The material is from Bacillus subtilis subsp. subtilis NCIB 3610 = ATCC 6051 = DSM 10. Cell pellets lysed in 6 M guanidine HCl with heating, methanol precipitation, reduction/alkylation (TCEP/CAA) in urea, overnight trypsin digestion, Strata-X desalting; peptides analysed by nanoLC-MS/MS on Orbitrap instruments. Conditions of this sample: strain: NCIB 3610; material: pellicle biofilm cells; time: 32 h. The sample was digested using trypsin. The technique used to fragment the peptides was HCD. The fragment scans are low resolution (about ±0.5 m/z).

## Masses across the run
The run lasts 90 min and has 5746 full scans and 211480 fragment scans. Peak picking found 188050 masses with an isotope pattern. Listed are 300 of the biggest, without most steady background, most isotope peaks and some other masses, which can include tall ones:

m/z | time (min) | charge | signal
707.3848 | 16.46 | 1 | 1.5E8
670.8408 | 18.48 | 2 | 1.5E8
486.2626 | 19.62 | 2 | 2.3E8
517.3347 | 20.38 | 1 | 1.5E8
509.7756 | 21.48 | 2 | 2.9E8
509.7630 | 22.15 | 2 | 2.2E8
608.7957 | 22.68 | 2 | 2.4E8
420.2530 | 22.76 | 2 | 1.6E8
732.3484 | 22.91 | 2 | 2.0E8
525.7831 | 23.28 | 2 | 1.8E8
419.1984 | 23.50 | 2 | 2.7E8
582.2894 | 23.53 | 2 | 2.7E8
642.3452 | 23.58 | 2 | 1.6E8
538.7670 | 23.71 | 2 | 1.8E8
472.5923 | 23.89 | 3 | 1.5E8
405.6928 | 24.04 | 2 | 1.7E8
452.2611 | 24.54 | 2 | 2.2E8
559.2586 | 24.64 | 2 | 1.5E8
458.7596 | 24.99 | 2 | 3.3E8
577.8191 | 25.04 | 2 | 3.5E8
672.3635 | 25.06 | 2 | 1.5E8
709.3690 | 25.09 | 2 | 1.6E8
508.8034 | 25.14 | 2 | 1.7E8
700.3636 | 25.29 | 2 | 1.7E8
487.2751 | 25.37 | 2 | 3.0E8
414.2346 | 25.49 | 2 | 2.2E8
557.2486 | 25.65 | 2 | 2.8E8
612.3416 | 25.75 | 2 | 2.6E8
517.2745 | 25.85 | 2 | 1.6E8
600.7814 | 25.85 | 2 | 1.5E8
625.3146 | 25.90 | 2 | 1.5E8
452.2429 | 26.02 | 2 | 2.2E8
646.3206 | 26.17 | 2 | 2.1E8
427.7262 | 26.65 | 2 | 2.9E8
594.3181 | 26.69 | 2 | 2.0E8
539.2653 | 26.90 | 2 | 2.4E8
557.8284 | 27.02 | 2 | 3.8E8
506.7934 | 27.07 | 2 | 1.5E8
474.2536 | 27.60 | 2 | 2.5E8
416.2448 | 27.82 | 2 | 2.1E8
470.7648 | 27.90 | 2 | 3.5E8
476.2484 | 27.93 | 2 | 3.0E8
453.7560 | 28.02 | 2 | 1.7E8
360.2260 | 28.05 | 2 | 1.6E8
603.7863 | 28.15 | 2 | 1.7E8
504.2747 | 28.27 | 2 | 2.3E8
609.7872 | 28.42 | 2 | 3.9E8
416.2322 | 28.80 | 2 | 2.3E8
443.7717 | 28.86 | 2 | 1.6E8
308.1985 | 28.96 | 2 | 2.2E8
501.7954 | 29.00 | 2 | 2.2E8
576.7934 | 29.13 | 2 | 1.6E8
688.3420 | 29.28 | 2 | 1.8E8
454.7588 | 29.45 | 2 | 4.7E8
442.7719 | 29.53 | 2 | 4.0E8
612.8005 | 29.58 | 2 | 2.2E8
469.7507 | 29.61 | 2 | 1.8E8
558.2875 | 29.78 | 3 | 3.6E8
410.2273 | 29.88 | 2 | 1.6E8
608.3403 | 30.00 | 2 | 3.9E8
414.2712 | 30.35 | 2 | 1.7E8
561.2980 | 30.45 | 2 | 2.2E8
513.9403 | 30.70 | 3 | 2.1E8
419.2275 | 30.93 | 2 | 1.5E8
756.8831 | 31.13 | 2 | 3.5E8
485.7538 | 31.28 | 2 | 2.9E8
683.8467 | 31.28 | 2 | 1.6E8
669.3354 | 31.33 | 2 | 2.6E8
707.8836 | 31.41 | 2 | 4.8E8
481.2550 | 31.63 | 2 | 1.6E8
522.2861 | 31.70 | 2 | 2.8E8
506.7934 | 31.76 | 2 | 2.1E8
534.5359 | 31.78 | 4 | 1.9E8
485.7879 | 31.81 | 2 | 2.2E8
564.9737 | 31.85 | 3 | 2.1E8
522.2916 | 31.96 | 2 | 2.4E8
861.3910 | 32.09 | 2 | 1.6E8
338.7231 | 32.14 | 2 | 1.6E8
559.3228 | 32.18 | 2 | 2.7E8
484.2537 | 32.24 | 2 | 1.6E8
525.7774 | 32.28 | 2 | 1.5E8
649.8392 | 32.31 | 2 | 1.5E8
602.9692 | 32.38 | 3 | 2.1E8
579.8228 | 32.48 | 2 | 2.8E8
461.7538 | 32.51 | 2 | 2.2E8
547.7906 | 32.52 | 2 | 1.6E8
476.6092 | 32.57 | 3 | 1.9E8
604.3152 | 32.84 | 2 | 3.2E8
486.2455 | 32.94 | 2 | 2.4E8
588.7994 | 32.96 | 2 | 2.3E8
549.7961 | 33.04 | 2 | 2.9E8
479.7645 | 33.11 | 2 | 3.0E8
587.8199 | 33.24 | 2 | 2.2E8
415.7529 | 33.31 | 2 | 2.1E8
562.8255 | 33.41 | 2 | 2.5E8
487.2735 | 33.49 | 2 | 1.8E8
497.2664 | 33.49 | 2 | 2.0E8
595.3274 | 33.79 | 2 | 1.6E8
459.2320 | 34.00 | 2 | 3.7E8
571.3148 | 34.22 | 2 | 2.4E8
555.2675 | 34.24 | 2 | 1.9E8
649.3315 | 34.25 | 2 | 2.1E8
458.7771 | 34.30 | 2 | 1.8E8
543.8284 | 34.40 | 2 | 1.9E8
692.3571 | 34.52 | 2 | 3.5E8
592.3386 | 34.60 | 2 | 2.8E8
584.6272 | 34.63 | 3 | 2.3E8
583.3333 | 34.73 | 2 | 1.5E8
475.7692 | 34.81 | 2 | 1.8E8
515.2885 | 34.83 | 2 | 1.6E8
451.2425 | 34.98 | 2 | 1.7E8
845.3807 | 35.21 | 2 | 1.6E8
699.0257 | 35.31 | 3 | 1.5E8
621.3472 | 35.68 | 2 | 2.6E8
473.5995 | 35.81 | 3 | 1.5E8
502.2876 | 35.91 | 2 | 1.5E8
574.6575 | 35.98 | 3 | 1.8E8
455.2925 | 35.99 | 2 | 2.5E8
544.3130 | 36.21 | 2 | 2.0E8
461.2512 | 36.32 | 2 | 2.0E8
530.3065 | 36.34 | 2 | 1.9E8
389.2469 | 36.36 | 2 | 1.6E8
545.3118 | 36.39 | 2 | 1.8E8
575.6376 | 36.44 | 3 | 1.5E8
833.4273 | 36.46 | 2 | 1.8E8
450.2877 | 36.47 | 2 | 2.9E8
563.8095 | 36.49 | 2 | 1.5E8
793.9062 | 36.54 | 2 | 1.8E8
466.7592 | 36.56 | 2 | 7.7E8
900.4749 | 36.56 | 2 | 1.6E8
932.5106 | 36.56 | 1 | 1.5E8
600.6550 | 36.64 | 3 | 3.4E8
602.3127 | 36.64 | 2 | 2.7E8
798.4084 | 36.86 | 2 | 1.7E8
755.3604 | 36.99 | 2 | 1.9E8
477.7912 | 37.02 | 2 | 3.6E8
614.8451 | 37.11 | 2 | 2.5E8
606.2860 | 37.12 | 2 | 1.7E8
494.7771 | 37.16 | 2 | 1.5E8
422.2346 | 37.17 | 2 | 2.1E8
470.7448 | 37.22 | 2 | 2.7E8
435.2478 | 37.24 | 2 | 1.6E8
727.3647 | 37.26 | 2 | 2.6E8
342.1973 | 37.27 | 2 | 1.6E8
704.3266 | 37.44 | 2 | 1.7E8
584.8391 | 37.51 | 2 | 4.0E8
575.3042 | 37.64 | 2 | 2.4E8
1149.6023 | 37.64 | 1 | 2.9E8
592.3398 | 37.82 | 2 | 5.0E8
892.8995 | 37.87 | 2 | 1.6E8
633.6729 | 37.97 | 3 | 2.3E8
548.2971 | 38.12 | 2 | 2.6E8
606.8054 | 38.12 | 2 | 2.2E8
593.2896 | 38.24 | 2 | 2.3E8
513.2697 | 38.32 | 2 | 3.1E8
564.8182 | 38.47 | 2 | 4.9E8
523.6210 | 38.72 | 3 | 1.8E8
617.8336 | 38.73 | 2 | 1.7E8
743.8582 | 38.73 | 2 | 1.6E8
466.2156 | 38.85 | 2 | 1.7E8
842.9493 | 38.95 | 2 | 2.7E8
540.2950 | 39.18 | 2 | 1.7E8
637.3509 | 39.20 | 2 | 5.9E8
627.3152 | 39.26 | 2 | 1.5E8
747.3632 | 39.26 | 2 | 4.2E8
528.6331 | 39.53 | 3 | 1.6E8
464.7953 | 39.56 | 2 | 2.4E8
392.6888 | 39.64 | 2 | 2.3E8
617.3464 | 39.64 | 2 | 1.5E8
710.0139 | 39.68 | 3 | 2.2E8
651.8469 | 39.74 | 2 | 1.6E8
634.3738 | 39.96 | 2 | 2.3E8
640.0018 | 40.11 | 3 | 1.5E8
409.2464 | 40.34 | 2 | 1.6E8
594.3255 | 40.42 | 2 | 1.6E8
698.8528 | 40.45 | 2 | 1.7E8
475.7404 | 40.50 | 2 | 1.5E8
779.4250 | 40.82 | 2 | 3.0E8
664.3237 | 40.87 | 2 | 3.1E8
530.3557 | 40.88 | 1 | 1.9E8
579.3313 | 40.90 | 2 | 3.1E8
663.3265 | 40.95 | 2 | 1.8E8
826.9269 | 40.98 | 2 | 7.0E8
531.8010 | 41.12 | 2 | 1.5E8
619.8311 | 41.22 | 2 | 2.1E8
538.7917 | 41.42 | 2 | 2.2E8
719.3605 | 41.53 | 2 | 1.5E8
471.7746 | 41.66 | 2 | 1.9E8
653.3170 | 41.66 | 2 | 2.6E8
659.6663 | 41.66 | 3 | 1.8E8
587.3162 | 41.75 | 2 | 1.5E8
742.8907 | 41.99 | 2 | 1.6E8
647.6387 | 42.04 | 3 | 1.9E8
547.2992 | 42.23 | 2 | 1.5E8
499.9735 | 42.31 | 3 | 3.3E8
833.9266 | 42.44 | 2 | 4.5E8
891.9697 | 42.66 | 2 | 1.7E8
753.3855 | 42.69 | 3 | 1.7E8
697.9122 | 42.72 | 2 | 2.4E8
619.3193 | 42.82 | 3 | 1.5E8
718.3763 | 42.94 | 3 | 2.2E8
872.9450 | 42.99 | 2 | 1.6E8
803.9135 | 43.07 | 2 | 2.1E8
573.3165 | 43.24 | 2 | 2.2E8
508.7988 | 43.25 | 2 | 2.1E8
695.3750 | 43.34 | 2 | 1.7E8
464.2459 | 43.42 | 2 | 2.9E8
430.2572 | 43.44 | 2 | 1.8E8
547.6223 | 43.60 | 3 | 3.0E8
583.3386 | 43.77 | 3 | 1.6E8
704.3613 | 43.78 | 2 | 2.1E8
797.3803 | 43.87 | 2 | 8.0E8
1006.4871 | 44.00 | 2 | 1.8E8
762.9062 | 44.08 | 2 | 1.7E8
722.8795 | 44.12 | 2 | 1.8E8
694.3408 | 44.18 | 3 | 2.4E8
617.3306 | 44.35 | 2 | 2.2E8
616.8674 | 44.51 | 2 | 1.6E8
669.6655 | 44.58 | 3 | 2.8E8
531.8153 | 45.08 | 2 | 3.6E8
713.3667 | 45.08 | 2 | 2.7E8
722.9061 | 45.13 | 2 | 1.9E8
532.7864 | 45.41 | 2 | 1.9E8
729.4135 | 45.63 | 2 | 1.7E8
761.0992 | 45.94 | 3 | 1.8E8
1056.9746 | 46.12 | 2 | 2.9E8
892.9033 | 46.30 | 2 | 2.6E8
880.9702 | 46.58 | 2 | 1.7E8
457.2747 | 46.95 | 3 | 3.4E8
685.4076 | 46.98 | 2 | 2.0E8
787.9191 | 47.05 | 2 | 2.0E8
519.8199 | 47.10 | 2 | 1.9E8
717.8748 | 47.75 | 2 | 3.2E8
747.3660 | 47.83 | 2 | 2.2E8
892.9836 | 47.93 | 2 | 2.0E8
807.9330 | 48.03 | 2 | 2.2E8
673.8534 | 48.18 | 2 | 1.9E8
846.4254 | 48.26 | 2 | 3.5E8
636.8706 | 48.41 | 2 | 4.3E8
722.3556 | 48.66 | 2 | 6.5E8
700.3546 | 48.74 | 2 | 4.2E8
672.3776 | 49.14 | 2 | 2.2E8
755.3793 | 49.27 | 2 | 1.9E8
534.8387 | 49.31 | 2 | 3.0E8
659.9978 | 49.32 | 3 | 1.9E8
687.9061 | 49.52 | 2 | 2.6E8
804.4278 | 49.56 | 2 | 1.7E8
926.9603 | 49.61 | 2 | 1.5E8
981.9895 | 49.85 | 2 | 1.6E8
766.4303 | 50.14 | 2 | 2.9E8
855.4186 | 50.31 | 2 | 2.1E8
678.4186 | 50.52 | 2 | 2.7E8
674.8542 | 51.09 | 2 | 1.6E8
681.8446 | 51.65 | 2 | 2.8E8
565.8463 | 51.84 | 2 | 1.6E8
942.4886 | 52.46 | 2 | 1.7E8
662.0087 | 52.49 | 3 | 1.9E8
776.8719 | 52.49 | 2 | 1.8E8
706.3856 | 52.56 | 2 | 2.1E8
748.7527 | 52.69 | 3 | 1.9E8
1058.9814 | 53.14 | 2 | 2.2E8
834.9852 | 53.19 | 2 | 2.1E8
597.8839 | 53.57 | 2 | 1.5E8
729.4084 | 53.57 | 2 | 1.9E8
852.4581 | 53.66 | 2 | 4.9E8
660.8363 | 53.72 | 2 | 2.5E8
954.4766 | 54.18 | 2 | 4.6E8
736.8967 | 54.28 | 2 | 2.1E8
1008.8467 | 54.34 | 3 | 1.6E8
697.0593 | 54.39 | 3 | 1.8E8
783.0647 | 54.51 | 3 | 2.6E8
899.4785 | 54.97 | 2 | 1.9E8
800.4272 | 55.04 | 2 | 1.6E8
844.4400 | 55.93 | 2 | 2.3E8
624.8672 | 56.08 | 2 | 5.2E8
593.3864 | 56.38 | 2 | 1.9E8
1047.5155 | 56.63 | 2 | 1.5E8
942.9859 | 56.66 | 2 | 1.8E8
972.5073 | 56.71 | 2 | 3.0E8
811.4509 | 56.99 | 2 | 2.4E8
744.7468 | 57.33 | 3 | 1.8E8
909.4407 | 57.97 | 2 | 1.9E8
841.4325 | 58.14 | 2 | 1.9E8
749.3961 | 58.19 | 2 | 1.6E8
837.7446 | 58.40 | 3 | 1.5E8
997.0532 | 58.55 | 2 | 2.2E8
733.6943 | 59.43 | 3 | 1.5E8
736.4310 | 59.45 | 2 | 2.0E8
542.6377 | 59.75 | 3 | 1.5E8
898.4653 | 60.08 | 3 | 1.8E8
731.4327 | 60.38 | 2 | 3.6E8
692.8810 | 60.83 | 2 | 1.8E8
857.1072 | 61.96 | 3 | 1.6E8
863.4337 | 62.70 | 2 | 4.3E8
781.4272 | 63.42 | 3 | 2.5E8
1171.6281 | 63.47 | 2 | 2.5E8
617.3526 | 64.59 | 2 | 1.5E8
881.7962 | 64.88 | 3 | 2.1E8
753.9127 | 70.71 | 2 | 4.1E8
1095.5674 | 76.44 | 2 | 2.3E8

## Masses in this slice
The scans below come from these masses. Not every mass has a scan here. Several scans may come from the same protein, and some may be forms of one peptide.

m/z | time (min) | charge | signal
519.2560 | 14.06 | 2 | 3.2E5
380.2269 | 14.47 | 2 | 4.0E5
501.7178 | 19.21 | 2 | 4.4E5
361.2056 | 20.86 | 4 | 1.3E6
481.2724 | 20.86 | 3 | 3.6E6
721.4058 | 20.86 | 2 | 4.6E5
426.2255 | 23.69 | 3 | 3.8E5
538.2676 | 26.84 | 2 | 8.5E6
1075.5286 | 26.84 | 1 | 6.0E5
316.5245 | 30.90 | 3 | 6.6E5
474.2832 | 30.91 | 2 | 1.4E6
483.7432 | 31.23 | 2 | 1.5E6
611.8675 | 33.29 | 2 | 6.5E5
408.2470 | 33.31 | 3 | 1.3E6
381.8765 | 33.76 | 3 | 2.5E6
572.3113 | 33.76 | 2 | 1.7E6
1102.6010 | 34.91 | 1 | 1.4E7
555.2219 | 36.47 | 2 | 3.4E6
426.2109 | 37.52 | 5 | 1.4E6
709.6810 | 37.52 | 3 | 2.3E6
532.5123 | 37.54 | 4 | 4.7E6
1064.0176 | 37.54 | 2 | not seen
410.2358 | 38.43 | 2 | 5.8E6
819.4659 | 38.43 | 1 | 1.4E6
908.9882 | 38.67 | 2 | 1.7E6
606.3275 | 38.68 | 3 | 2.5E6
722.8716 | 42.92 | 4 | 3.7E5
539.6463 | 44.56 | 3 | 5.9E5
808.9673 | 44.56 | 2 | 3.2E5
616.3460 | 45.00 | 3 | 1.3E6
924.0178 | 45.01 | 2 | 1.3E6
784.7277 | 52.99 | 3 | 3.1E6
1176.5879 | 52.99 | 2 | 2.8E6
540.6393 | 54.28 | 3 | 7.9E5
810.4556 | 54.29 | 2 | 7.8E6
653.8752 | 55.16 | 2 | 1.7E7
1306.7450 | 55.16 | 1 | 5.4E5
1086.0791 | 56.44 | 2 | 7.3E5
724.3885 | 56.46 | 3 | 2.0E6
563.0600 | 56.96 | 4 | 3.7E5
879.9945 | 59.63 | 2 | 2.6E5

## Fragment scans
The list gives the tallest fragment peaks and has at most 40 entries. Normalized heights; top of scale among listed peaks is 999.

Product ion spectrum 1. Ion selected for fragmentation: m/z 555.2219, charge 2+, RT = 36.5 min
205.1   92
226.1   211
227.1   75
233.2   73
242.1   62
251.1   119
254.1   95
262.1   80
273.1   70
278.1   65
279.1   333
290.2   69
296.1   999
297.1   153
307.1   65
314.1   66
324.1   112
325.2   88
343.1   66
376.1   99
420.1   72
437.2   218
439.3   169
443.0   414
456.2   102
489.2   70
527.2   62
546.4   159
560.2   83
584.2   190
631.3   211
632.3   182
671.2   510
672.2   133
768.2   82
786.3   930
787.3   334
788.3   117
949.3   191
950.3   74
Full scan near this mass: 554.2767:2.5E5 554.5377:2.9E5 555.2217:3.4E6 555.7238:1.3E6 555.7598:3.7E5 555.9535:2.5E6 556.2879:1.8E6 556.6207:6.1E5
Matched peaks: y2 +DR (290.2), y3 +F (437.2), y4 +F (584.2), y5 +S (671.2), y6 +D (786.3), y7 +Y (949.3), b2 +C[+57.0215]Y (324.1), b3 +D (439.3), y2-NH3 (273.1), y3-NH3 (420.1), y6-H2O (768.2), b2-NH3 (307.1), a2 (296.1), p-H2O^2+ (546.4), y5 isotope (672.2), y6 isotope (787.3), y7 isotope (950.3)
Possible identities:
* C[+57.0215]YDSFFDR | 0.99
Source protein: Immunity protein YokJ (yokJ, O31997)

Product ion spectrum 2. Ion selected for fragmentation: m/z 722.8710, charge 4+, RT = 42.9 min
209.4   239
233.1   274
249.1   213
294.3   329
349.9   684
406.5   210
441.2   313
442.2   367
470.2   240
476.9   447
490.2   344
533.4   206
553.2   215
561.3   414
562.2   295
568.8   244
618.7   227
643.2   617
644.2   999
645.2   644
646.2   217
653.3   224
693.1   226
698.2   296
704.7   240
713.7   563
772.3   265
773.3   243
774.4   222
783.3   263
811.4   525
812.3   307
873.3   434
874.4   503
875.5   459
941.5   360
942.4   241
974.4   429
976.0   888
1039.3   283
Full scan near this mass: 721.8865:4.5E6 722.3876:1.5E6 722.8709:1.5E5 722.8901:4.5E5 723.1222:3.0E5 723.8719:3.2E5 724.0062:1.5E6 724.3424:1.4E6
Matched peaks: y7 (773.3), y9 +PA (941.5), y20^2+ (1039.3), y20^3+ (693.1), b4 (490.2), b5 +A (561.3), b6 +H (698.2), b6^2+ (349.9), b7 +L (811.4), b7^2+ (406.5), b18^2+ (974.4), b7 isotope (812.3), y9 isotope (942.4)
Possible identities:
* RAFDAHLPPGSEAEFHLAPAVFAAHTK picked at isotope +1 | 0.70
Source protein: N-acetyl-S-alkylcysteine monooxygenase (cmoO, O34846), if the peptide is right

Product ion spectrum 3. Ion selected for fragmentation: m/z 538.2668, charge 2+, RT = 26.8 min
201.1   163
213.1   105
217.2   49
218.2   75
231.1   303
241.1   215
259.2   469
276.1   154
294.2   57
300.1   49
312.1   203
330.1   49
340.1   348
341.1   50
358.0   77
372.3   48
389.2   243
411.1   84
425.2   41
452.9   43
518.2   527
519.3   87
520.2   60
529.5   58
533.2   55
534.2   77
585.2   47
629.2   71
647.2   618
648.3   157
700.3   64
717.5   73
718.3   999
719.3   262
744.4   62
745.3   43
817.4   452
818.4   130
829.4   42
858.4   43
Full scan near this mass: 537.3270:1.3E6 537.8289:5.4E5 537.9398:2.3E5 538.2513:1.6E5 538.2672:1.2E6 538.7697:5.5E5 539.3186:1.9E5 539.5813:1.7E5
Matched peaks: y2 +TR (276.1), y3 +L (389.2), y4 +E (518.2), y5 +E (647.2), y6 +A (718.3), y7 +V (817.4), b2 +EE (259.2), b3 +V (358.0), y5-H2O (629.2), y6-H2O (700.3), b2-H2O (241.1), b3-H2O (340.1), b4-H2O (411.1), a2 (231.1), a3 (330.1), y4 isotope (519.3), y5 isotope (648.3), y6 isotope (719.3), y7 isotope (818.4)
Possible identities:
* EEVAEELTR | 0.99
Source protein: N-acetyl-S-alkylcysteine monooxygenase (cmoO, O34846)

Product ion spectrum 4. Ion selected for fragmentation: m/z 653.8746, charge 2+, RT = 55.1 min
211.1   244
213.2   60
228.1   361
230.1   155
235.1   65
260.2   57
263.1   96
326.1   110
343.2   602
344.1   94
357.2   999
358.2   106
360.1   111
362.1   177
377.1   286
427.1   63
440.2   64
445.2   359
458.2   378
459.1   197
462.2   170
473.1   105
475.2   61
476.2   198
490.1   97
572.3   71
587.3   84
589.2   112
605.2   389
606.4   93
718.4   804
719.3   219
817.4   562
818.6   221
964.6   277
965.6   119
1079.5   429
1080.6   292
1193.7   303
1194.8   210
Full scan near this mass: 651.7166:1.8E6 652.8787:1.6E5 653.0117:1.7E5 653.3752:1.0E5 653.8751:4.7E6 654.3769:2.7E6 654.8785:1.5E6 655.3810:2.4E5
Matched peaks: y2 +IK (260.2), y3 +P (357.2), y4 +T (458.2), y5 +F (605.2), y6 +I (718.4), y6^2+ (360.1), y7 +V (817.4), y8 +F (964.6), y9 +D (1079.5), y10 +N (1193.7), b2 +IN (228.1), b3 +D (343.2), b4 +F (490.1), b5 +V (589.2), y4-H2O (440.2), y5-H2O (587.3), b2-NH3 (211.1), b3-NH3 (326.1), b4-NH3 (473.1), b5-NH3 (572.3), a4 (462.2), y3 isotope (358.2), y5 isotope (606.4), y6 isotope (719.3), y7 isotope (818.6), y8 isotope (965.6), y9 isotope (1080.6), y10 isotope (1194.8)
Possible identities:
* INDFVIFTPIK | 0.99
Source protein: N-acetyl-S-alkylcysteine monooxygenase (cmoO, O34846)

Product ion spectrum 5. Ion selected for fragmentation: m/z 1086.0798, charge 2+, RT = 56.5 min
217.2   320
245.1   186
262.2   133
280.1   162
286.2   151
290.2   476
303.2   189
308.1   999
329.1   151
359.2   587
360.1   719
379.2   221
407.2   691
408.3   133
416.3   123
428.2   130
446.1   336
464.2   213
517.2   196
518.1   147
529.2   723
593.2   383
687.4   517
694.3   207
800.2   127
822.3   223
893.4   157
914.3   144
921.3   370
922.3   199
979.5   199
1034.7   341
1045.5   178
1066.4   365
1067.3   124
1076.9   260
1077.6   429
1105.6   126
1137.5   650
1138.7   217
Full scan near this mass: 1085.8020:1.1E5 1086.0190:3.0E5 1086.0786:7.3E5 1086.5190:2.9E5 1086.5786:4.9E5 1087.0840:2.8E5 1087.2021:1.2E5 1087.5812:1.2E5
Matched peaks: y2 +QR (303.2), y3 +I (416.3), y4 +L (529.2), y8 (979.5), y9 +S (1066.4), y10 +A (1137.5), b3 +HGI (308.1), b4 +V (407.2), b5 +G (464.2), b6 +E (593.2), b7 +T (694.3), b8 +Q (822.3), b9 +V (921.3), b11 +IA (1105.6), y2-NH3 (286.2), b5-H2O (446.1), a3 (280.1), a4 (379.2), a9 (893.4), p-H2O^2+ (1076.9), b4 isotope (408.3), b9 isotope (922.3), y9 isotope (1067.3), y10 isotope (1138.7)
Possible identities:
* HGIVGETQVIASSFTDLIQR | 0.99
Source protein: Immunity protein YokJ (yokJ, O31997)

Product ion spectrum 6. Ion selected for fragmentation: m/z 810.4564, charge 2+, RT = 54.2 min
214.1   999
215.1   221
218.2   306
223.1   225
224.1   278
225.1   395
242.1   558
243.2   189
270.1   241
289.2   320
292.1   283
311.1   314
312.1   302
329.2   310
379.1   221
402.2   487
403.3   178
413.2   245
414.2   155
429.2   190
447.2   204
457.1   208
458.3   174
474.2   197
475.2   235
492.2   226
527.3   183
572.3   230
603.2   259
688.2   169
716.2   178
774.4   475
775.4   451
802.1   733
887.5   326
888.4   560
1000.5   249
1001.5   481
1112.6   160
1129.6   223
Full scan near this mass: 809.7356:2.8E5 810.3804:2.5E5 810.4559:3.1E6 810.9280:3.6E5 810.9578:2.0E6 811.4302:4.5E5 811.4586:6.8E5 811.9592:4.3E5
Matched peaks: y2 +AK (218.2), y3 +A (289.2), y4 +L (402.2), y6 +AV (572.3), y8 +SD (774.4), y9 +L (887.5), y10 +L (1000.5), b2 +QL (242.1), b3 +S (329.2), b4 +Y (492.2), b2-H2O (224.1), b2-NH3 (225.1), b3-H2O (311.1), b4-H2O (474.2), b4-NH3 (475.2), b5-NH3 (603.2), b6-NH3 (716.2), a2 (214.1), y4 isotope (403.3)
Possible identities:
* QLSYQLLSDAVLAAK | 0.99
Source protein: N-acetyl-S-alkylcysteine monooxygenase (cmoO, O34846)

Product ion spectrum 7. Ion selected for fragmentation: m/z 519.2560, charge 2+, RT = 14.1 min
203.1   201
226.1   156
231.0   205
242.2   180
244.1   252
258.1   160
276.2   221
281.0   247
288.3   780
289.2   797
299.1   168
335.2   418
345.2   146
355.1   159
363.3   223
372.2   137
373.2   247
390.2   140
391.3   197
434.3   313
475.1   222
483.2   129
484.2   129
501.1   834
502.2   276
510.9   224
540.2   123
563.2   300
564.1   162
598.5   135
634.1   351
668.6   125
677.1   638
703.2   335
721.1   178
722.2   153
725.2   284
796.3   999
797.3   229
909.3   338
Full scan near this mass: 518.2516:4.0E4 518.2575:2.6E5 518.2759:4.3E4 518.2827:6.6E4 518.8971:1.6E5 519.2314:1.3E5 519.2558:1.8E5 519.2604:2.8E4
Matched peaks: y2 +C[+57.0215]R (335.2), y6 (725.2), y6^2+ (363.3), y7 +A (796.3), y8 +I (909.3), b2 +KI (242.2), b5 +AST (501.1), b7 +SD (703.2), b5-H2O (483.2), b5-NH3 (484.2), b5 isotope (502.2), y7 isotope (797.3)
Possible identities:
* KIASTSDC[+57.0215]R | 0.98
Source protein: Immunity protein YokJ (yokJ, O31997)

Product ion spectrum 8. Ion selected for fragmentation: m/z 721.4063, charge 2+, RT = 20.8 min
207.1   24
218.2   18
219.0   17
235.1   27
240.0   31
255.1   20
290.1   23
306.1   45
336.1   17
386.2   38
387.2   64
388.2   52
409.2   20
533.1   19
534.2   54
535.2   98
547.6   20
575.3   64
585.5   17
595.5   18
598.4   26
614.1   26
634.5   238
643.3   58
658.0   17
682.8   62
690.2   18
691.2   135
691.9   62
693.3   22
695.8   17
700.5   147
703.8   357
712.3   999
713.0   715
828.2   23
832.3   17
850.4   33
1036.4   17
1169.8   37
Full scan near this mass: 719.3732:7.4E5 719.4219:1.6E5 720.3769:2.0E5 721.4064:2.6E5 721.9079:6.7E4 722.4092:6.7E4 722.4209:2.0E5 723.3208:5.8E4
Matched peaks: y2 +DR (290.1), y6^2+ (386.2), b2 +YA (235.1), b3 +A (306.1), b5 +LR (575.3), b11^2+ (634.5), y7-NH3 (850.4), a2 (207.1), p-H2O^2+ (712.3)
Possible identities:
* YAALRPRPQVDR | 0.98
Source protein: N-acetyl-S-alkylcysteine monooxygenase (cmoO, O34846)

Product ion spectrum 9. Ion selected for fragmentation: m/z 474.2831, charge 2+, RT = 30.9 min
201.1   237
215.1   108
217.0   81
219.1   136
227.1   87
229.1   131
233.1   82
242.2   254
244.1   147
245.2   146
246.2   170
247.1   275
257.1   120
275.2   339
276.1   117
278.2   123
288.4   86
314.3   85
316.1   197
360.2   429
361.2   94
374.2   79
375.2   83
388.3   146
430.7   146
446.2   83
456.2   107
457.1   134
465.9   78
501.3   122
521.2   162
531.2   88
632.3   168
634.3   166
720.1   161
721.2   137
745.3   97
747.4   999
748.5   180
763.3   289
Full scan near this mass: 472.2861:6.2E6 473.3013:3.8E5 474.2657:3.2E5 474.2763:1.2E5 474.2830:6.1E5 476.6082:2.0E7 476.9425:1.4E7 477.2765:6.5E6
Matched peaks: y2 +KK (275.2), y3 +I (388.3), y4 +L (501.3), y5 +M (632.3), y6 +D (747.4), y6^2+ (374.2), y7^2+ +I (430.7), b2 +SI (201.1), b3 +D (316.1), y6 isotope (748.5)
Possible identities:
* SIDMLIKK | 0.95
Source protein: Immunity protein YokJ (yokJ, O31997)

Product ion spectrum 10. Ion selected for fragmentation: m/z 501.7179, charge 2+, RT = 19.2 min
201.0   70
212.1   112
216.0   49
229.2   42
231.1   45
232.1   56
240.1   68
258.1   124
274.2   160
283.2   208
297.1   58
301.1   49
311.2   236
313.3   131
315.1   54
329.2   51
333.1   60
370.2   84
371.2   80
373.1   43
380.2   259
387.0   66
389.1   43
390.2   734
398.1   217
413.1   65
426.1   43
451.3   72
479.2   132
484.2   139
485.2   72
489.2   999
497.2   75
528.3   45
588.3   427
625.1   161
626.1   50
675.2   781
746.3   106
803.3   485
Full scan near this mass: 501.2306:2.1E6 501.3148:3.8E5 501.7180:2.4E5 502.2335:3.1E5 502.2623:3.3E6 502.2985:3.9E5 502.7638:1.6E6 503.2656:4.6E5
Matched peaks: y3 +THR (413.1), y4 +D (528.3), y5 +P (625.1), y5^2+ (313.3), b2 +DD (231.1), y5 isotope (626.1)
Possible identities:
* DDFPDTHR | 0.90
Source protein: N-acetyl-S-alkylcysteine monooxygenase (cmoO, O34846)

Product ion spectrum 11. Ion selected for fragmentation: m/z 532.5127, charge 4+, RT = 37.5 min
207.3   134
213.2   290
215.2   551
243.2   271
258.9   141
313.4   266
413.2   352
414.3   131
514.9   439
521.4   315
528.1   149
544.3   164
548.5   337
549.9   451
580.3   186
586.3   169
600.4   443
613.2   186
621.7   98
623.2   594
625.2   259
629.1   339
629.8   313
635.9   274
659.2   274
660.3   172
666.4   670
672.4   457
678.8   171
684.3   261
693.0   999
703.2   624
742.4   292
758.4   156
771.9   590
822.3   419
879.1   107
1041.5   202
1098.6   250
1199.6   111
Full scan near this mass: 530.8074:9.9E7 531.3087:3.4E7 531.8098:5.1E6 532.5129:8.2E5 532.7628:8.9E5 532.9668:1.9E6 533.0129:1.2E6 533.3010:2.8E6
Relative to scan 10, this peptide measures about 1124.60 Da heavier. Recurring here: scan 10's y3, y5 and y5^2+.
Matched peaks: y3 +THR (413.2), y3^2+ (207.3), y5 +PD (625.2), y5^2+ (313.4), y11^2+ (703.2), y12^3+ +H (514.9), y13^2+ +T (822.3), y13^3+ (548.5), y16^3+ +EEL (672.4), b5 (586.3), b11^2+ (678.8), a2 (215.2), b2 or b4^2+ (243.2), y10^2+ or y15^3+ (629.1), y3 isotope (414.3)
Possible identities:
* LEELTHFVRDDFPDTHR | 0.99
Source protein: N-acetyl-S-alkylcysteine monooxygenase (cmoO, O34846)

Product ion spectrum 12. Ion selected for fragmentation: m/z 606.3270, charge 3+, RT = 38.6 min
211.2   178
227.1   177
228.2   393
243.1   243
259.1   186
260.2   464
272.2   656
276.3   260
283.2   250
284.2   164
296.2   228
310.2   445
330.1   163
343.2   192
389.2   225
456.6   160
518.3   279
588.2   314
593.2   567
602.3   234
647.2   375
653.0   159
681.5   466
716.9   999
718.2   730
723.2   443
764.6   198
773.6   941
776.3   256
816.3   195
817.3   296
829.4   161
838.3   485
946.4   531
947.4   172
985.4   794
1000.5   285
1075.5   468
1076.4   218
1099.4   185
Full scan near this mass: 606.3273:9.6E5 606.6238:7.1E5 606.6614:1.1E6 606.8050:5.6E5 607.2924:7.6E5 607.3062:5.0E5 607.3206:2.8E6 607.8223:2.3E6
Compared with scan 3, this peptide measures about 741.44 Da heavier. The peaks in common include that scan's y2, y3, y4, y5, y6 and y7. Moved by the same mass: that scan's b2 to 1000.5 (b10 here), b3 to 1099.4 (b11 here).
Matched peaks: y2 +TR (276.3), y3 +L (389.2), y4 +E (518.3), y5 +E (647.2), y6 +A (718.2), y7 +V (817.3), y8 +E (946.4), y9 +E (1075.5), y10^2+ +K (602.3), y11^2+ +T (653.0), y12^2+ +G (681.5), y13^2+ +A (716.9), y14^2+ +I (773.6), b3 +TGI (272.2), b10 (1000.5), b11 +V (1099.4), y2-NH3 (259.1), y14-H2O^2+ (764.6), y8 isotope (947.4), y9 isotope (1076.4)
Possible identities:
* TGIIAGTKEEVAEELTR | 0.99
Source protein: N-acetyl-S-alkylcysteine monooxygenase (cmoO, O34846)

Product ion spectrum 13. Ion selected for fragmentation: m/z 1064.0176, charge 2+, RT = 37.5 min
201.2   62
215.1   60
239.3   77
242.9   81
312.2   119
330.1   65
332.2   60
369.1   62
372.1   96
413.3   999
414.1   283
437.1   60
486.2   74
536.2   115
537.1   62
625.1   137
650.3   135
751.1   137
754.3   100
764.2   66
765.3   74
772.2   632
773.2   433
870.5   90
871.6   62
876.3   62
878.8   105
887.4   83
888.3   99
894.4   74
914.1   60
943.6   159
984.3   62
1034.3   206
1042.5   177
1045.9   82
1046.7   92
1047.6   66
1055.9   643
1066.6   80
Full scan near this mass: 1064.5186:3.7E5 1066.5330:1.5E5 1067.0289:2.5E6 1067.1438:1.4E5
Matched peaks: y2 +HR (312.2), y3 +T (413.3), y5 +PD (625.1), y6 +F (772.2), y7 +D (887.4), y14^2+ (878.8), b2 +LE (242.9), b3 +E (372.1), b7 (870.5), y6-H2O (754.3), y8-H2O (984.3), a2 (215.1), p-NH3^2+ (1055.9), y3 isotope (414.1), b7 isotope (871.6)
Possible identities:
* LEELTHFVRDDFPDTHR | 0.99
Source protein: N-acetyl-S-alkylcysteine monooxygenase (cmoO, O34846)

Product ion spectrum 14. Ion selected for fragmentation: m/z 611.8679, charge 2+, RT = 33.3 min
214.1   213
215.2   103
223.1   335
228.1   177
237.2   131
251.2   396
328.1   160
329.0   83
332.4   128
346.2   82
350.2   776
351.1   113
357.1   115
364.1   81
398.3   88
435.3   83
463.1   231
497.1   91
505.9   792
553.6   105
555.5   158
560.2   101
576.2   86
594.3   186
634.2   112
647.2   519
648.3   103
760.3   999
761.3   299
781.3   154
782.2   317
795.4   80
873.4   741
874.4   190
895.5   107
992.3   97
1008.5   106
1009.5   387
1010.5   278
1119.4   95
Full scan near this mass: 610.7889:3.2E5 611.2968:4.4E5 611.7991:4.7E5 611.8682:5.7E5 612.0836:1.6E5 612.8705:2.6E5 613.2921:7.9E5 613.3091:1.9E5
Matched peaks: y5 (560.2), y6 +S (647.2), y7 +L (760.3), y8 +L (873.4), y9 +H (1010.5), y9^2+ (505.9), y10^2+ +V (555.5), b3 +IVH (350.2), b4 +L (463.1), b5 +L (576.2), a4 (435.3), b3 isotope (351.1), y6 isotope (648.3), y7 isotope (761.3), y8 isotope (874.4)
Possible identities:
* IVHLLSSGQLR | 0.99
Source protein: Uncharacterized HTH-type transcriptional regulator YcbG (ycbG, P42239)

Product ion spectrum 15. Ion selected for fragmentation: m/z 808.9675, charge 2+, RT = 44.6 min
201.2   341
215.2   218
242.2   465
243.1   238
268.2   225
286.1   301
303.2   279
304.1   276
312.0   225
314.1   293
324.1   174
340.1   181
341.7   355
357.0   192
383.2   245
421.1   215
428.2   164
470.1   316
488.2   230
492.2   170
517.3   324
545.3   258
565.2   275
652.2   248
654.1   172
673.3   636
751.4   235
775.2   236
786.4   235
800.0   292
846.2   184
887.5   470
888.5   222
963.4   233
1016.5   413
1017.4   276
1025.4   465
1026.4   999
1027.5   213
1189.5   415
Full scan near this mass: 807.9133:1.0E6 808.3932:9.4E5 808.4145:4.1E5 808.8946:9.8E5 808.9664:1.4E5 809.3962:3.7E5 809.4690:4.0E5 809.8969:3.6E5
Matched peaks: y2 +RK (303.2), y4 +IT (517.3), y6 +GV (673.3), y7 +L (786.4), y8 +T (887.5), y9 +E (1016.5), y12^2+ +SSL (652.2), b2 +EA (201.2), b3 +L (314.1), b5 +SS (488.2), b4-H2O (383.2), b5-H2O (470.1), a3 (286.1), p-H2O^2+ (800.0), y8 isotope (888.5), y9 isotope (1017.4)
Possible identities:
* EALSSLETLGVITRK | 0.99
Source protein: Uncharacterized HTH-type transcriptional regulator YcbG (ycbG, P42239)

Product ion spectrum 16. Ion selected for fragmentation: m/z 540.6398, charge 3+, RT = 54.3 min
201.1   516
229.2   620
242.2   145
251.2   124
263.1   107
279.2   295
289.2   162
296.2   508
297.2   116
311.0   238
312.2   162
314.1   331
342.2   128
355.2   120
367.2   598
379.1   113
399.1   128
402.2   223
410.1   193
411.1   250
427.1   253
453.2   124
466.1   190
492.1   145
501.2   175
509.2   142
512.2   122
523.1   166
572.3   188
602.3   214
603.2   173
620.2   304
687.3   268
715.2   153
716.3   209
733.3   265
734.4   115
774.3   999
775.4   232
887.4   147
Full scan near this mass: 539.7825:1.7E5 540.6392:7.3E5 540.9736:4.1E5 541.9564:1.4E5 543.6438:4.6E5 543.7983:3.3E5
Same neutral mass as scan 6, in a different charge state and at about the same time. Recurring here: that scan's b4, y3, y4, y6, y8 and y9.
Matched peaks: y3 +AAK (289.2), y4 +L (402.2), y5 +V (501.2), y5^2+ (251.2), y6 +A (572.3), y7 +D (687.3), y8 +S (774.3), y9 +L (887.4), b4 (492.1), b5 +Q (620.2), b6 +L (733.3), b6^2+ (367.2), b5-H2O (602.3), b6-H2O (715.2), b6-NH3 (716.3), b6 isotope (734.4), y8 isotope (775.4)
Possible identities:
* QLSYQLLSDAVLAAK | 0.99
Source protein: N-acetyl-S-alkylcysteine monooxygenase (cmoO, O34846)

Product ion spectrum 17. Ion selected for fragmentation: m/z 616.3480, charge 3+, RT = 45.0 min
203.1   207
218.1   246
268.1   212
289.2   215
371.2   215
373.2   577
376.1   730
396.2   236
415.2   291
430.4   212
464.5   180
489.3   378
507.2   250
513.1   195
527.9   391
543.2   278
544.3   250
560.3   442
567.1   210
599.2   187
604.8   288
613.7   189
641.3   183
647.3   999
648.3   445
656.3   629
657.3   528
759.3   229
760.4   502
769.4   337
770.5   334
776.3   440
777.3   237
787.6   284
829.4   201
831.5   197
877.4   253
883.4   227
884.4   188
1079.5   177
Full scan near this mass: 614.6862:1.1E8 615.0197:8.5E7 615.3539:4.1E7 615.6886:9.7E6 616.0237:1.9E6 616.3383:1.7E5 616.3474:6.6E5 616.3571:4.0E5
Matched peaks: y2 +AK (218.1), y3 +A (289.2), y4 +S (376.1), y5 +I (489.3), y6 +A (560.3), y7 +S (647.3), y8 +E (776.3), y9 +T (877.4), b4 (396.2), b5 +F (543.2), b6 +L (656.3), b7 +L (769.4), b9 +GG (883.4), y8-NH3 (759.3), y9-H2O^2+ (430.4), y7 isotope (648.3), y8 isotope (777.3)
Possible identities:
* KPGIFLLGGSTESAISAAK | 0.99
Source protein: N-acetyl-S-alkylcysteine monooxygenase (cmoO, O34846)

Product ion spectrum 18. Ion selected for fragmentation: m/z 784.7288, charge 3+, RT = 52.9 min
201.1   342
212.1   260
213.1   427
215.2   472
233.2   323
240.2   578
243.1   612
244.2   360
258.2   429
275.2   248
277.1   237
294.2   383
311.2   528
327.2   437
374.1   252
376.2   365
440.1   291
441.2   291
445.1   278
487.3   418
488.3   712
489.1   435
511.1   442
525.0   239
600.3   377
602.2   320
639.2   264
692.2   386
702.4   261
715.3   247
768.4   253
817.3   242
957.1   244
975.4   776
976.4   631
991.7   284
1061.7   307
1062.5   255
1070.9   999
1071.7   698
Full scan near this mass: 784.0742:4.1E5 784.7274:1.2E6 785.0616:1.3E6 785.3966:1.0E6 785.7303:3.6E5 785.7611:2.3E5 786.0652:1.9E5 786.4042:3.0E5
Matched peaks: y2 +QK (275.2), y3 +V (374.1), y4 +I (487.3), y5 +I (600.3), y6 +D (715.3), y8 +PY (975.4), y8^2+ (488.3), b2 +EQ (258.2), b6 (692.2), b4-H2O (440.1), b5-H2O (511.1)
Possible identities:
* EQAEAYLENVTEPYDIIVQK | 0.90
Source protein: N-acetyl-S-alkylcysteine monooxygenase (cmoO, O34846)

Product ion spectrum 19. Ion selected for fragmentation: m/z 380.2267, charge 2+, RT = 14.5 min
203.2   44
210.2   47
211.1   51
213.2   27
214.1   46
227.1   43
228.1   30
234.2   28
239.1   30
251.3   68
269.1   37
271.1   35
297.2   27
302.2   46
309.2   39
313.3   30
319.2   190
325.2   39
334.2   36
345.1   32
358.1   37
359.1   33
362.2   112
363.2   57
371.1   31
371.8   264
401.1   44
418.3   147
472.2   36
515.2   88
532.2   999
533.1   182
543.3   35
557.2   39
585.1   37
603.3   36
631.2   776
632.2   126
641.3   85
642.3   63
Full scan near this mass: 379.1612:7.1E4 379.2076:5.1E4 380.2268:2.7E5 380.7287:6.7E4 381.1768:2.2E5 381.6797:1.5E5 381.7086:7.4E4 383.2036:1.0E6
Matched peaks: y3 +GSR (319.2), y4 +V (418.3), y5 +N (532.2), y6 +V (631.2), y5-NH3 (515.2), b2-NH3 (211.1), b3-NH3 (325.2), y5 isotope (533.1), y6 isotope (632.2)
Possible identities:
* KVNVGSR | 0.95
Source protein: N-acetyl-S-alkylcysteine monooxygenase (cmoO, O34846)

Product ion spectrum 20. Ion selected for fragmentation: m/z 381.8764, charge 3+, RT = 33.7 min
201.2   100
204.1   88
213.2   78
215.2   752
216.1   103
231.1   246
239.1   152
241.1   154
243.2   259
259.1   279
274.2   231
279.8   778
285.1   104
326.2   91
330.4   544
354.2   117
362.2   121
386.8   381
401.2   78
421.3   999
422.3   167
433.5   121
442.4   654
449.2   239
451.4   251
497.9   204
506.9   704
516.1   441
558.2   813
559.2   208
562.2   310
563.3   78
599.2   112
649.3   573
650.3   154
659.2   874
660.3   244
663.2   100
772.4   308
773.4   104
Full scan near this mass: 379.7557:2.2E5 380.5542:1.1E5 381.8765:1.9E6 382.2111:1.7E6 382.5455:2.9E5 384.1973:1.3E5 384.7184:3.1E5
Matched peaks: y2 +VR (274.2), y3 +F (421.3), y4 +H (558.2), y4^2+ (279.8), y5 +T (659.2), y5^2+ (330.4), y6 +L (772.4), y6^2+ (386.8), y7^2+ +E (451.4), y8^2+ +E (516.1), b6^2+ (362.2), b3-H2O (354.2), a2 (215.2), b2 or b4^2+ (243.2), y3 isotope (422.3), y4 isotope (559.2), y5 isotope (660.3), y6 isotope (773.4)
Possible identities:
* LEELTHFVR | 0.99
Source protein: N-acetyl-S-alkylcysteine monooxygenase (cmoO, O34846)

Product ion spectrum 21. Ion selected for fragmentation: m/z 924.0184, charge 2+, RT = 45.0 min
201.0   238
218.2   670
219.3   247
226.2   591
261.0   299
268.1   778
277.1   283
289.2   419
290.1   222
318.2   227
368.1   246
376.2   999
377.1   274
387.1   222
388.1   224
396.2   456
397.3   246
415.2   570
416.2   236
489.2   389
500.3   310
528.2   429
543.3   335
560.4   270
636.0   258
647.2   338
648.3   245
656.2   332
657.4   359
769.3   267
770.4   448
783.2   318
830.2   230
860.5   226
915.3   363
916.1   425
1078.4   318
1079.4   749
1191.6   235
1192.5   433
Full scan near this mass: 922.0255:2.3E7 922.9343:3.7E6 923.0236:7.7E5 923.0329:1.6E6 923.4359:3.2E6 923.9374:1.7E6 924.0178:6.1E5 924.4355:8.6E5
Same neutral mass as scan 17, at another charge and at about the same time. Shared peaks include that scan's b6, b7, y2, y3, y4, y5, y6 and y7.
Matched peaks: y2 +AK (218.2), y3 +A (289.2), y4 +S (376.2), y5 +I (489.2), y6 +A (560.4), y7 +S (647.2), y12 (1078.4), y13 +L (1191.6), y16^2+ +IFL (783.2), b2 +KP (226.2), b4 +GI (396.2), b5 +F (543.3), b6 +L (656.2), b7 +L (769.3), y2-NH3 (201.0), a4 (368.1), p-H2O^2+ (915.3), y4 isotope (377.1)
Possible identities:
* KPGIFLLGGSTESAISAAK | 0.99
Source protein: N-acetyl-S-alkylcysteine monooxygenase (cmoO, O34846)

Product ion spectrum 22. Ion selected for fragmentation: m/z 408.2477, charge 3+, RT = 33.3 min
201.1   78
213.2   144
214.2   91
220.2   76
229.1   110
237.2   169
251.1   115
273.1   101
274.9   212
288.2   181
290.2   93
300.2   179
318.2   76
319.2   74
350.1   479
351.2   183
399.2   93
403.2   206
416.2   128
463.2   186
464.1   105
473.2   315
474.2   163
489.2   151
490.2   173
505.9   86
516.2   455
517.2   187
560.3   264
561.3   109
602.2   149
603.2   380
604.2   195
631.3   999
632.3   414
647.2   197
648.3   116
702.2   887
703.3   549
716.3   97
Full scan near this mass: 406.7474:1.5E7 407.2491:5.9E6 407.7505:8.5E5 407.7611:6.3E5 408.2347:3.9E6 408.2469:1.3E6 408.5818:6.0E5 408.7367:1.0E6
Same neutral mass as scan 14, in a different charge state and at about the same time. Recurring here: scan 14's b3, b4, y5 and y9^2+.
Matched peaks: y2 +LR (288.2), y3 +Q (416.2), y4 +G (473.2), y4^2+ (237.2), y5 +S (560.3), y9^2+ (505.9), b2 +IV (213.2), b3 +H (350.1), b4 +L (463.2), y3-NH3 (399.2), y5 isotope (561.3)
Possible identities:
* IVHLLSSGQLR | 0.99
Source protein: Uncharacterized HTH-type transcriptional regulator YcbG (ycbG, P42239)

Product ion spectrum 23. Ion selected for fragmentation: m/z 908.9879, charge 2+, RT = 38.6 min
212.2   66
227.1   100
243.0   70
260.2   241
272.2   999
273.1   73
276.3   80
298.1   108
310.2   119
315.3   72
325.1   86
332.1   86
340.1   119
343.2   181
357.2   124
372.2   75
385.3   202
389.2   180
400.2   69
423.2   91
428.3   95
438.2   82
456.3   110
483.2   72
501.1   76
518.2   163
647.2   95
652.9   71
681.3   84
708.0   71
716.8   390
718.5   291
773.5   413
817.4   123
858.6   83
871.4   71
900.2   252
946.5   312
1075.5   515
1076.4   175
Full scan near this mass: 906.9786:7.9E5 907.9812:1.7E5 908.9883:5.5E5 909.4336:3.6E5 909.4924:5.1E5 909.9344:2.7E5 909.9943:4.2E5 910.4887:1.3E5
Same neutral mass as scan 12, at another charge and at about the same time. The peaks in common include that scan's y6, y7, y8, y9, y11^2+, y12^2+, y13^2+ and y14^2+.
Matched peaks: y2 +TR (276.3), y3 +L (389.2), y4 +E (518.2), y5 +E (647.2), y6 +A (718.5), y7 +V (817.4), y8 +E (946.5), y9 +E (1075.5), y11^2+ +TK (652.9), y12^2+ +G (681.3), y13^2+ +A (716.8), y14^2+ +I (773.5), y16^2+ +GI (858.6), b3 +TGI (272.2), b4 +I (385.3), b5 +A (456.3), b9 (871.4), y3-NH3 (372.2), y13-H2O^2+ (708.0), b5-H2O (438.2), a4 (357.2), a5 (428.3), p-H2O^2+ (900.2), y9 isotope (1076.4)
Possible identities:
* TGIIAGTKEEVAEELTR | 0.99
Source protein: N-acetyl-S-alkylcysteine monooxygenase (cmoO, O34846)

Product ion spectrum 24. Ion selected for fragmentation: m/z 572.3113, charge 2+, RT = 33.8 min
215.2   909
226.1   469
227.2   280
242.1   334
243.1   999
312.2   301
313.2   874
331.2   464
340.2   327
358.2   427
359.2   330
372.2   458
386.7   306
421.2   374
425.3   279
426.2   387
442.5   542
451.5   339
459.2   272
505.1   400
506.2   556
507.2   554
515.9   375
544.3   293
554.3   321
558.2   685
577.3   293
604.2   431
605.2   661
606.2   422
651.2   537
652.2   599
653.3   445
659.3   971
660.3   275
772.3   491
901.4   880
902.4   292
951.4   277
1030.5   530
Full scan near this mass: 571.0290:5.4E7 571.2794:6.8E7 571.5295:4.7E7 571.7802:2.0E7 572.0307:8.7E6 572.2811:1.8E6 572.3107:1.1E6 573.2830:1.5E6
The same neutral mass as scan 20, at another charge and at about the same time. The peaks in common include that scan's y3, y4, y5, y6, y6^2+, y7^2+ and y8^2+.
Matched peaks: y3 +FVR (421.2), y4 +H (558.2), y5 +T (659.3), y6 +L (772.3), y6^2+ (386.7), y7 +E (901.4), y7^2+ (451.5), y8 +E (1030.5), y8^2+ (515.9), b2 +LE (243.1), b3 +E (372.2), b8-H2O (951.4), a2 (215.2), y5 isotope (660.3), y7 isotope (902.4)
Possible identities:
* LEELTHFVR | 0.99
Source protein: N-acetyl-S-alkylcysteine monooxygenase (cmoO, O34846)

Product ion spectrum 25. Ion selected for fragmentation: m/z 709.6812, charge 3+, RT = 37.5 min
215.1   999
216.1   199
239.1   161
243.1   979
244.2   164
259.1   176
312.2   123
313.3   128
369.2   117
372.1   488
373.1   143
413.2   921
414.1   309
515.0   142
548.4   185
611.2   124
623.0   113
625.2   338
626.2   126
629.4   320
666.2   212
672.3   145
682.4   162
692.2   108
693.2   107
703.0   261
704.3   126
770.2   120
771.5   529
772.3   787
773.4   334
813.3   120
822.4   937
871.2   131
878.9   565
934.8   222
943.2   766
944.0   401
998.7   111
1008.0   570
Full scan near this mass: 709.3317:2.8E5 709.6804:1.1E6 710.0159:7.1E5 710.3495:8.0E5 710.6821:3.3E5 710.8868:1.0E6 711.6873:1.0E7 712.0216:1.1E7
The same neutral mass as scan 11, at another charge and at about the same time. Recurring here: that scan's y3, y5, y5^2+, y11^2+, y13^2+, y13^3+ and y16^3+.
Matched peaks: y2 +HR (312.2), y3 +T (413.2), y5 +PD (625.2), y5^2+ (313.3), y6 +F (772.3), y10^2+ (629.4), y11^2+ +F (703.0), y12^2+ +H (771.5), y13^2+ +T (822.4), y13^3+ (548.4), y15^2+ +EL (943.2), y16^3+ +E (672.3), b2 +LE (243.1), b3 +E (372.1), a2 (215.1), b3 isotope (373.1), y3 isotope (414.1), y5 isotope (626.2), y6 isotope (773.4)
Possible identities:
* LEELTHFVRDDFPDTHR | 0.99
Source protein: N-acetyl-S-alkylcysteine monooxygenase (cmoO, O34846)

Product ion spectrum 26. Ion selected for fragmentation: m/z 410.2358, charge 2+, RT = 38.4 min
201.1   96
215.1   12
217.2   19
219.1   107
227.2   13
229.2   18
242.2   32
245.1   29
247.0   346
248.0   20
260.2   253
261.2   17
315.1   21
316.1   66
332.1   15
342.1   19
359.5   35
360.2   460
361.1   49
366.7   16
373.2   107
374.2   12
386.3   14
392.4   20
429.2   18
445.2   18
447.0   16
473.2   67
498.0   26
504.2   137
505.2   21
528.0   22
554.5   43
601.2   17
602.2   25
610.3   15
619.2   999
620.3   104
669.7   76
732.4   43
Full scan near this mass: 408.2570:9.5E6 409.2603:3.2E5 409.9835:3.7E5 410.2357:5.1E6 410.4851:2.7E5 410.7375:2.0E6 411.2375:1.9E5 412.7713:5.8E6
Against scan 9, the neutral mass is about 128.09 Da lighter. The peaks in common include scan 9's b2 and b3. Shifted by that mass: that scan's y3 to 260.2 (y2 here), y4 to 373.2 (y3 here), y5 to 504.2 (y4 here), y6 to 619.2 (y5 here).
Matched peaks: y2 +IK (260.2), y3 +L (373.2), y4 +M (504.2), y5 +D (619.2), y6 +I (732.4), b2 +SI (201.1), b3 +D (316.1), y2-H2O (242.2), y5-NH3 (602.2), y3 isotope (374.2), y4 isotope (505.2), y5 isotope (620.3)
Possible identities:
* SIDMLIK | 0.99
Source protein: Immunity protein YokJ (yokJ, O31997)

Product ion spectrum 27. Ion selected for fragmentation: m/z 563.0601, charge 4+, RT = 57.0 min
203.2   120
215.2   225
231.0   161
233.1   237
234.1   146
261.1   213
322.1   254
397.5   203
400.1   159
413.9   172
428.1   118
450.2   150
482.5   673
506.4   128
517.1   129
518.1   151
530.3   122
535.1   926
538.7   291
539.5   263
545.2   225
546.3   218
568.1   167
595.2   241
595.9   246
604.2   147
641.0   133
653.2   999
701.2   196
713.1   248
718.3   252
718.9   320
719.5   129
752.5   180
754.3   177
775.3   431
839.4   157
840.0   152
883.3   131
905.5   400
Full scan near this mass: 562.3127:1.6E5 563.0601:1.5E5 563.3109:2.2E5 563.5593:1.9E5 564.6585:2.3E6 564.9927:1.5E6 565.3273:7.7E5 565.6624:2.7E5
Matched peaks: y7^2+ (413.9), y8^2+ +H (482.5), y10^2+ +IL (595.2), y10^3+ (397.5), y11^2+ +D (653.2), y12^2+ +M (718.9), y13^2+ +L (775.3), y13^3+ (517.1), y14^2+ +E (839.4), b6 (701.2)
Possible identities:
* LPTEMELMDILHVSRPVLR | 0.99
Source protein: Uncharacterized HTH-type transcriptional regulator YcbG (ycbG, P42239)

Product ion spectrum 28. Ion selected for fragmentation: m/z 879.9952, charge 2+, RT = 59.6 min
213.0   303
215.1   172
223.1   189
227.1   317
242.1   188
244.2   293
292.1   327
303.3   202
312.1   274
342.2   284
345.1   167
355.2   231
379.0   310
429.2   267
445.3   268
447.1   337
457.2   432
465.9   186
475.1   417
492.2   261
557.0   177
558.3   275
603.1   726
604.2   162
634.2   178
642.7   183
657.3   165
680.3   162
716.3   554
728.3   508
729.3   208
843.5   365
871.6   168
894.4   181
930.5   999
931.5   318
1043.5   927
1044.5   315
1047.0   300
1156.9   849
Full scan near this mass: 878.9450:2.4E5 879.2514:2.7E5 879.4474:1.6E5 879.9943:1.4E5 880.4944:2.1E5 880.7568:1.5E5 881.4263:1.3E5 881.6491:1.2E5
Matched peaks: y2 +KR (303.3), y4 +AA (445.3), y5 +L (558.3), y6 +V (657.3), y7 +A (728.3), y8 +D (843.5), y9 +S (930.5), y9^2+ (465.9), y10 +L (1043.5), y11 +L (1156.9), y12^2+ +Q (642.7), b3 +[-17.0265]-QLS (312.1), b4 +Y (475.1), b5 +Q (603.1), b6 +L (716.3), b4-H2O (457.2), a4 (447.1), b5 isotope (604.2), y7 isotope (729.3), y9 isotope (931.5), y10 isotope (1044.5)
Possible identities:
* [-17.0265]-QLSYQLLSDAVLAAKR | 0.99
Source protein: N-acetyl-S-alkylcysteine monooxygenase (cmoO, O34846)

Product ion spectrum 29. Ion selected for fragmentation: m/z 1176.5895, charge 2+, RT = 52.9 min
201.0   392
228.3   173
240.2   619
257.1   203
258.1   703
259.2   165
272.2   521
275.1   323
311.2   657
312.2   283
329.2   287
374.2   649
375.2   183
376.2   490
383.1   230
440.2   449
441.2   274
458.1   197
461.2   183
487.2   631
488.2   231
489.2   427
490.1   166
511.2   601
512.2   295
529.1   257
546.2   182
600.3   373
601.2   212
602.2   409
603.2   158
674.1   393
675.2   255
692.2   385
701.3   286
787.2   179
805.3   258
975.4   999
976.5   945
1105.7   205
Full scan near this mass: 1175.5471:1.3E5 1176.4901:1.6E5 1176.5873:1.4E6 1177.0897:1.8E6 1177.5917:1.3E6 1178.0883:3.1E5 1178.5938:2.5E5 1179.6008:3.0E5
Same neutral mass as scan 18, at another charge and at about the same time. The peaks in common include that scan's b2, b6, y2, y3, y4, y5 and y8.
Matched peaks: y2 +QK (275.1), y3 +V (374.2), y4 +I (487.2), y5 +I (600.3), y8 +PYD (975.4), b2 +EQ (258.1), b3 +A (329.2), b4 +E (458.1), b5 +A (529.1), b6 +Y (692.2), b7 +L (805.3), y2-H2O (257.1), b3-H2O (311.2), b4-H2O (440.2), b5-H2O (511.2), b7-H2O (787.2), y3 isotope (375.2), y4 isotope (488.2)
Possible identities:
* EQAEAYLENVTEPYDIIVQK | 0.99
Source protein: N-acetyl-S-alkylcysteine monooxygenase (cmoO, O34846)

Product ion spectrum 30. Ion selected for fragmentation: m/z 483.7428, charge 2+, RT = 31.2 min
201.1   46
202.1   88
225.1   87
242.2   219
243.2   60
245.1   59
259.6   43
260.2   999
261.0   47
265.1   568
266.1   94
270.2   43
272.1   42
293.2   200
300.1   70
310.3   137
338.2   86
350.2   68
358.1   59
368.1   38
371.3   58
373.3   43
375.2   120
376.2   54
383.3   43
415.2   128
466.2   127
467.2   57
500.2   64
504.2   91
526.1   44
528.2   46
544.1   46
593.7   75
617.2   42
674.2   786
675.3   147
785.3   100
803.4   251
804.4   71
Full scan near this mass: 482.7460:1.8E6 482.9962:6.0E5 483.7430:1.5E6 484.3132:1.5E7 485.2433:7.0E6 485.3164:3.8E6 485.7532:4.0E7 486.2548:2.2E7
Matched peaks: y2 +LK (260.2), y3 +D (375.2), y4 +E (504.2), y6 +GL (674.2), y6^2+ (338.2), y7 +E (803.4), b2 +YE (293.2), b3 +G (350.2), y2-H2O (242.2), y3-NH3 (358.1), y7-H2O (785.3), a2 (265.1), y6 isotope (675.3), y7 isotope (804.4)
Possible identities:
* YEGLEDLK | 0.99
Source protein: Uncharacterized HTH-type transcriptional regulator YcbG (ycbG, P42239)

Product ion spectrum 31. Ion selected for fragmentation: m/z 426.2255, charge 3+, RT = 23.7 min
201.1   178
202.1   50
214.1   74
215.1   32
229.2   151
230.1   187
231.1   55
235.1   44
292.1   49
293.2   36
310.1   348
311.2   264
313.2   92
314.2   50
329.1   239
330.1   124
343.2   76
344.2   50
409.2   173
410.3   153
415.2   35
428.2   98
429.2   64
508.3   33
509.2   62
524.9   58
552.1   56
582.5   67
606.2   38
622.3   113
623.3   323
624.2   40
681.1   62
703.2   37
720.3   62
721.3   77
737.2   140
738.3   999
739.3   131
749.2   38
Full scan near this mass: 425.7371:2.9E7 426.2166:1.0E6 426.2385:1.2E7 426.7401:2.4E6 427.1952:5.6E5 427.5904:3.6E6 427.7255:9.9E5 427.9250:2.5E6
Matched peaks: y4 (623.3), y5 +P (720.3), y8^2+ +SQI (524.9), y9^2+ +D (582.5), b2 +ID (229.2), b7^2+ (409.2), y4-NH3 (606.2), a2 (201.1), y4 isotope (624.2)
Possible identities:
* IDSQIPYRER | 0.55
Source protein: Uncharacterized HTH-type transcriptional regulator YcbG (ycbG, P42239), if the peptide is right

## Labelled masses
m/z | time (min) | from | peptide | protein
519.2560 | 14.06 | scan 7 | KIASTSDC[+57.0215]R | yokJ
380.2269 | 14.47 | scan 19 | KVNVGSR | cmoO
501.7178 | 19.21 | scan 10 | DDFPDTHR | cmoO
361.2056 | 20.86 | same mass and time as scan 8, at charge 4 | YAALRPRPQVDR | cmoO
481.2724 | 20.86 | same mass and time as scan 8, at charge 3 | YAALRPRPQVDR | cmoO
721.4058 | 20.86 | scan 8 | YAALRPRPQVDR | cmoO
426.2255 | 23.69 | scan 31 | IDSQIPYRER (uncertain) | ycbG, if the peptide is right
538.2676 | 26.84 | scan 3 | EEVAEELTR | cmoO
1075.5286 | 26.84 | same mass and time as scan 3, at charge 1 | EEVAEELTR | cmoO
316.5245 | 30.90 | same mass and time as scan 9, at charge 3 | SIDMLIKK | yokJ
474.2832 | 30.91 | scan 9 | SIDMLIKK | yokJ
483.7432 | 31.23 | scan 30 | YEGLEDLK | ycbG
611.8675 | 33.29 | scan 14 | IVHLLSSGQLR | ycbG
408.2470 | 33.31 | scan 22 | IVHLLSSGQLR | ycbG
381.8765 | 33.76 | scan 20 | LEELTHFVR | cmoO
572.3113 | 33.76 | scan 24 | LEELTHFVR | cmoO
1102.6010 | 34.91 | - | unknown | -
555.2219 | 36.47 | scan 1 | C[+57.0215]YDSFFDR | yokJ
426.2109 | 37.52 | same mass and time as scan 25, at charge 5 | LEELTHFVRDDFPDTHR | cmoO
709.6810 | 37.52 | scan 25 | LEELTHFVRDDFPDTHR | cmoO
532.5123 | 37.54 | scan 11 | LEELTHFVRDDFPDTHR | cmoO
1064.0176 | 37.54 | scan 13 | LEELTHFVRDDFPDTHR | cmoO
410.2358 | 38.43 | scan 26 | SIDMLIK | yokJ
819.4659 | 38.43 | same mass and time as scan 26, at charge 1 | SIDMLIK | yokJ
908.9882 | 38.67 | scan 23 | TGIIAGTKEEVAEELTR | cmoO
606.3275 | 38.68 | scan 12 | TGIIAGTKEEVAEELTR | cmoO
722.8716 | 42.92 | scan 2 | RAFDAHLPPGSEAEFHLAPAVFAAHTK picked at isotope +1 (uncertain) | cmoO, if the peptide is right
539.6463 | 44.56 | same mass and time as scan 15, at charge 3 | EALSSLETLGVITRK | ycbG
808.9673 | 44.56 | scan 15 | EALSSLETLGVITRK | ycbG
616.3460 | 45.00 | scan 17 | KPGIFLLGGSTESAISAAK | cmoO
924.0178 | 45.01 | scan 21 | KPGIFLLGGSTESAISAAK | cmoO
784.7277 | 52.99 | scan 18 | EQAEAYLENVTEPYDIIVQK | cmoO
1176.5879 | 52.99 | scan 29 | EQAEAYLENVTEPYDIIVQK | cmoO
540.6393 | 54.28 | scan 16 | QLSYQLLSDAVLAAK | cmoO
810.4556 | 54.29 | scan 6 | QLSYQLLSDAVLAAK | cmoO
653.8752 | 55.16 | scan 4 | INDFVIFTPIK | cmoO
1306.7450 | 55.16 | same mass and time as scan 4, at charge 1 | INDFVIFTPIK | cmoO
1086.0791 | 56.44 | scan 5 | HGIVGETQVIASSFTDLIQR | yokJ
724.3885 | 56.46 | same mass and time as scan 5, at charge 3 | HGIVGETQVIASSFTDLIQR | yokJ
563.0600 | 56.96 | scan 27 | LPTEMELMDILHVSRPVLR | ycbG
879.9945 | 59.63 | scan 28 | [-17.0265]-QLSYQLLSDAVLAAKR | cmoO

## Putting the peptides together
- Scans 1, 5, 7, 9 and 26: 5 peptides of Immunity protein YokJ (yokJ, O31997). These scans cover residues 2-17 and 109-136 of its 165 residues.
- Scans 3, 4, 6, 8, 10, 11, 12, 13, 16, 17, 18, 19, 20, 21, 23, 24, 25, 28 and 29: 12 peptides of N-acetyl-S-alkylcysteine monooxygenase (cmoO, O34846). These scans cover residues 135-182, 253-296, 303-313 and 319-334 of its 334 residues. Scan 2 may belong here too.
- Scans 14, 15, 22, 27 and 30: 4 peptides of Uncharacterized HTH-type transcriptional regulator YcbG (ycbG, P42239). These scans cover residues 2-9, 26-36 and 41-74 of its 233 residues. Scan 31 may belong here too.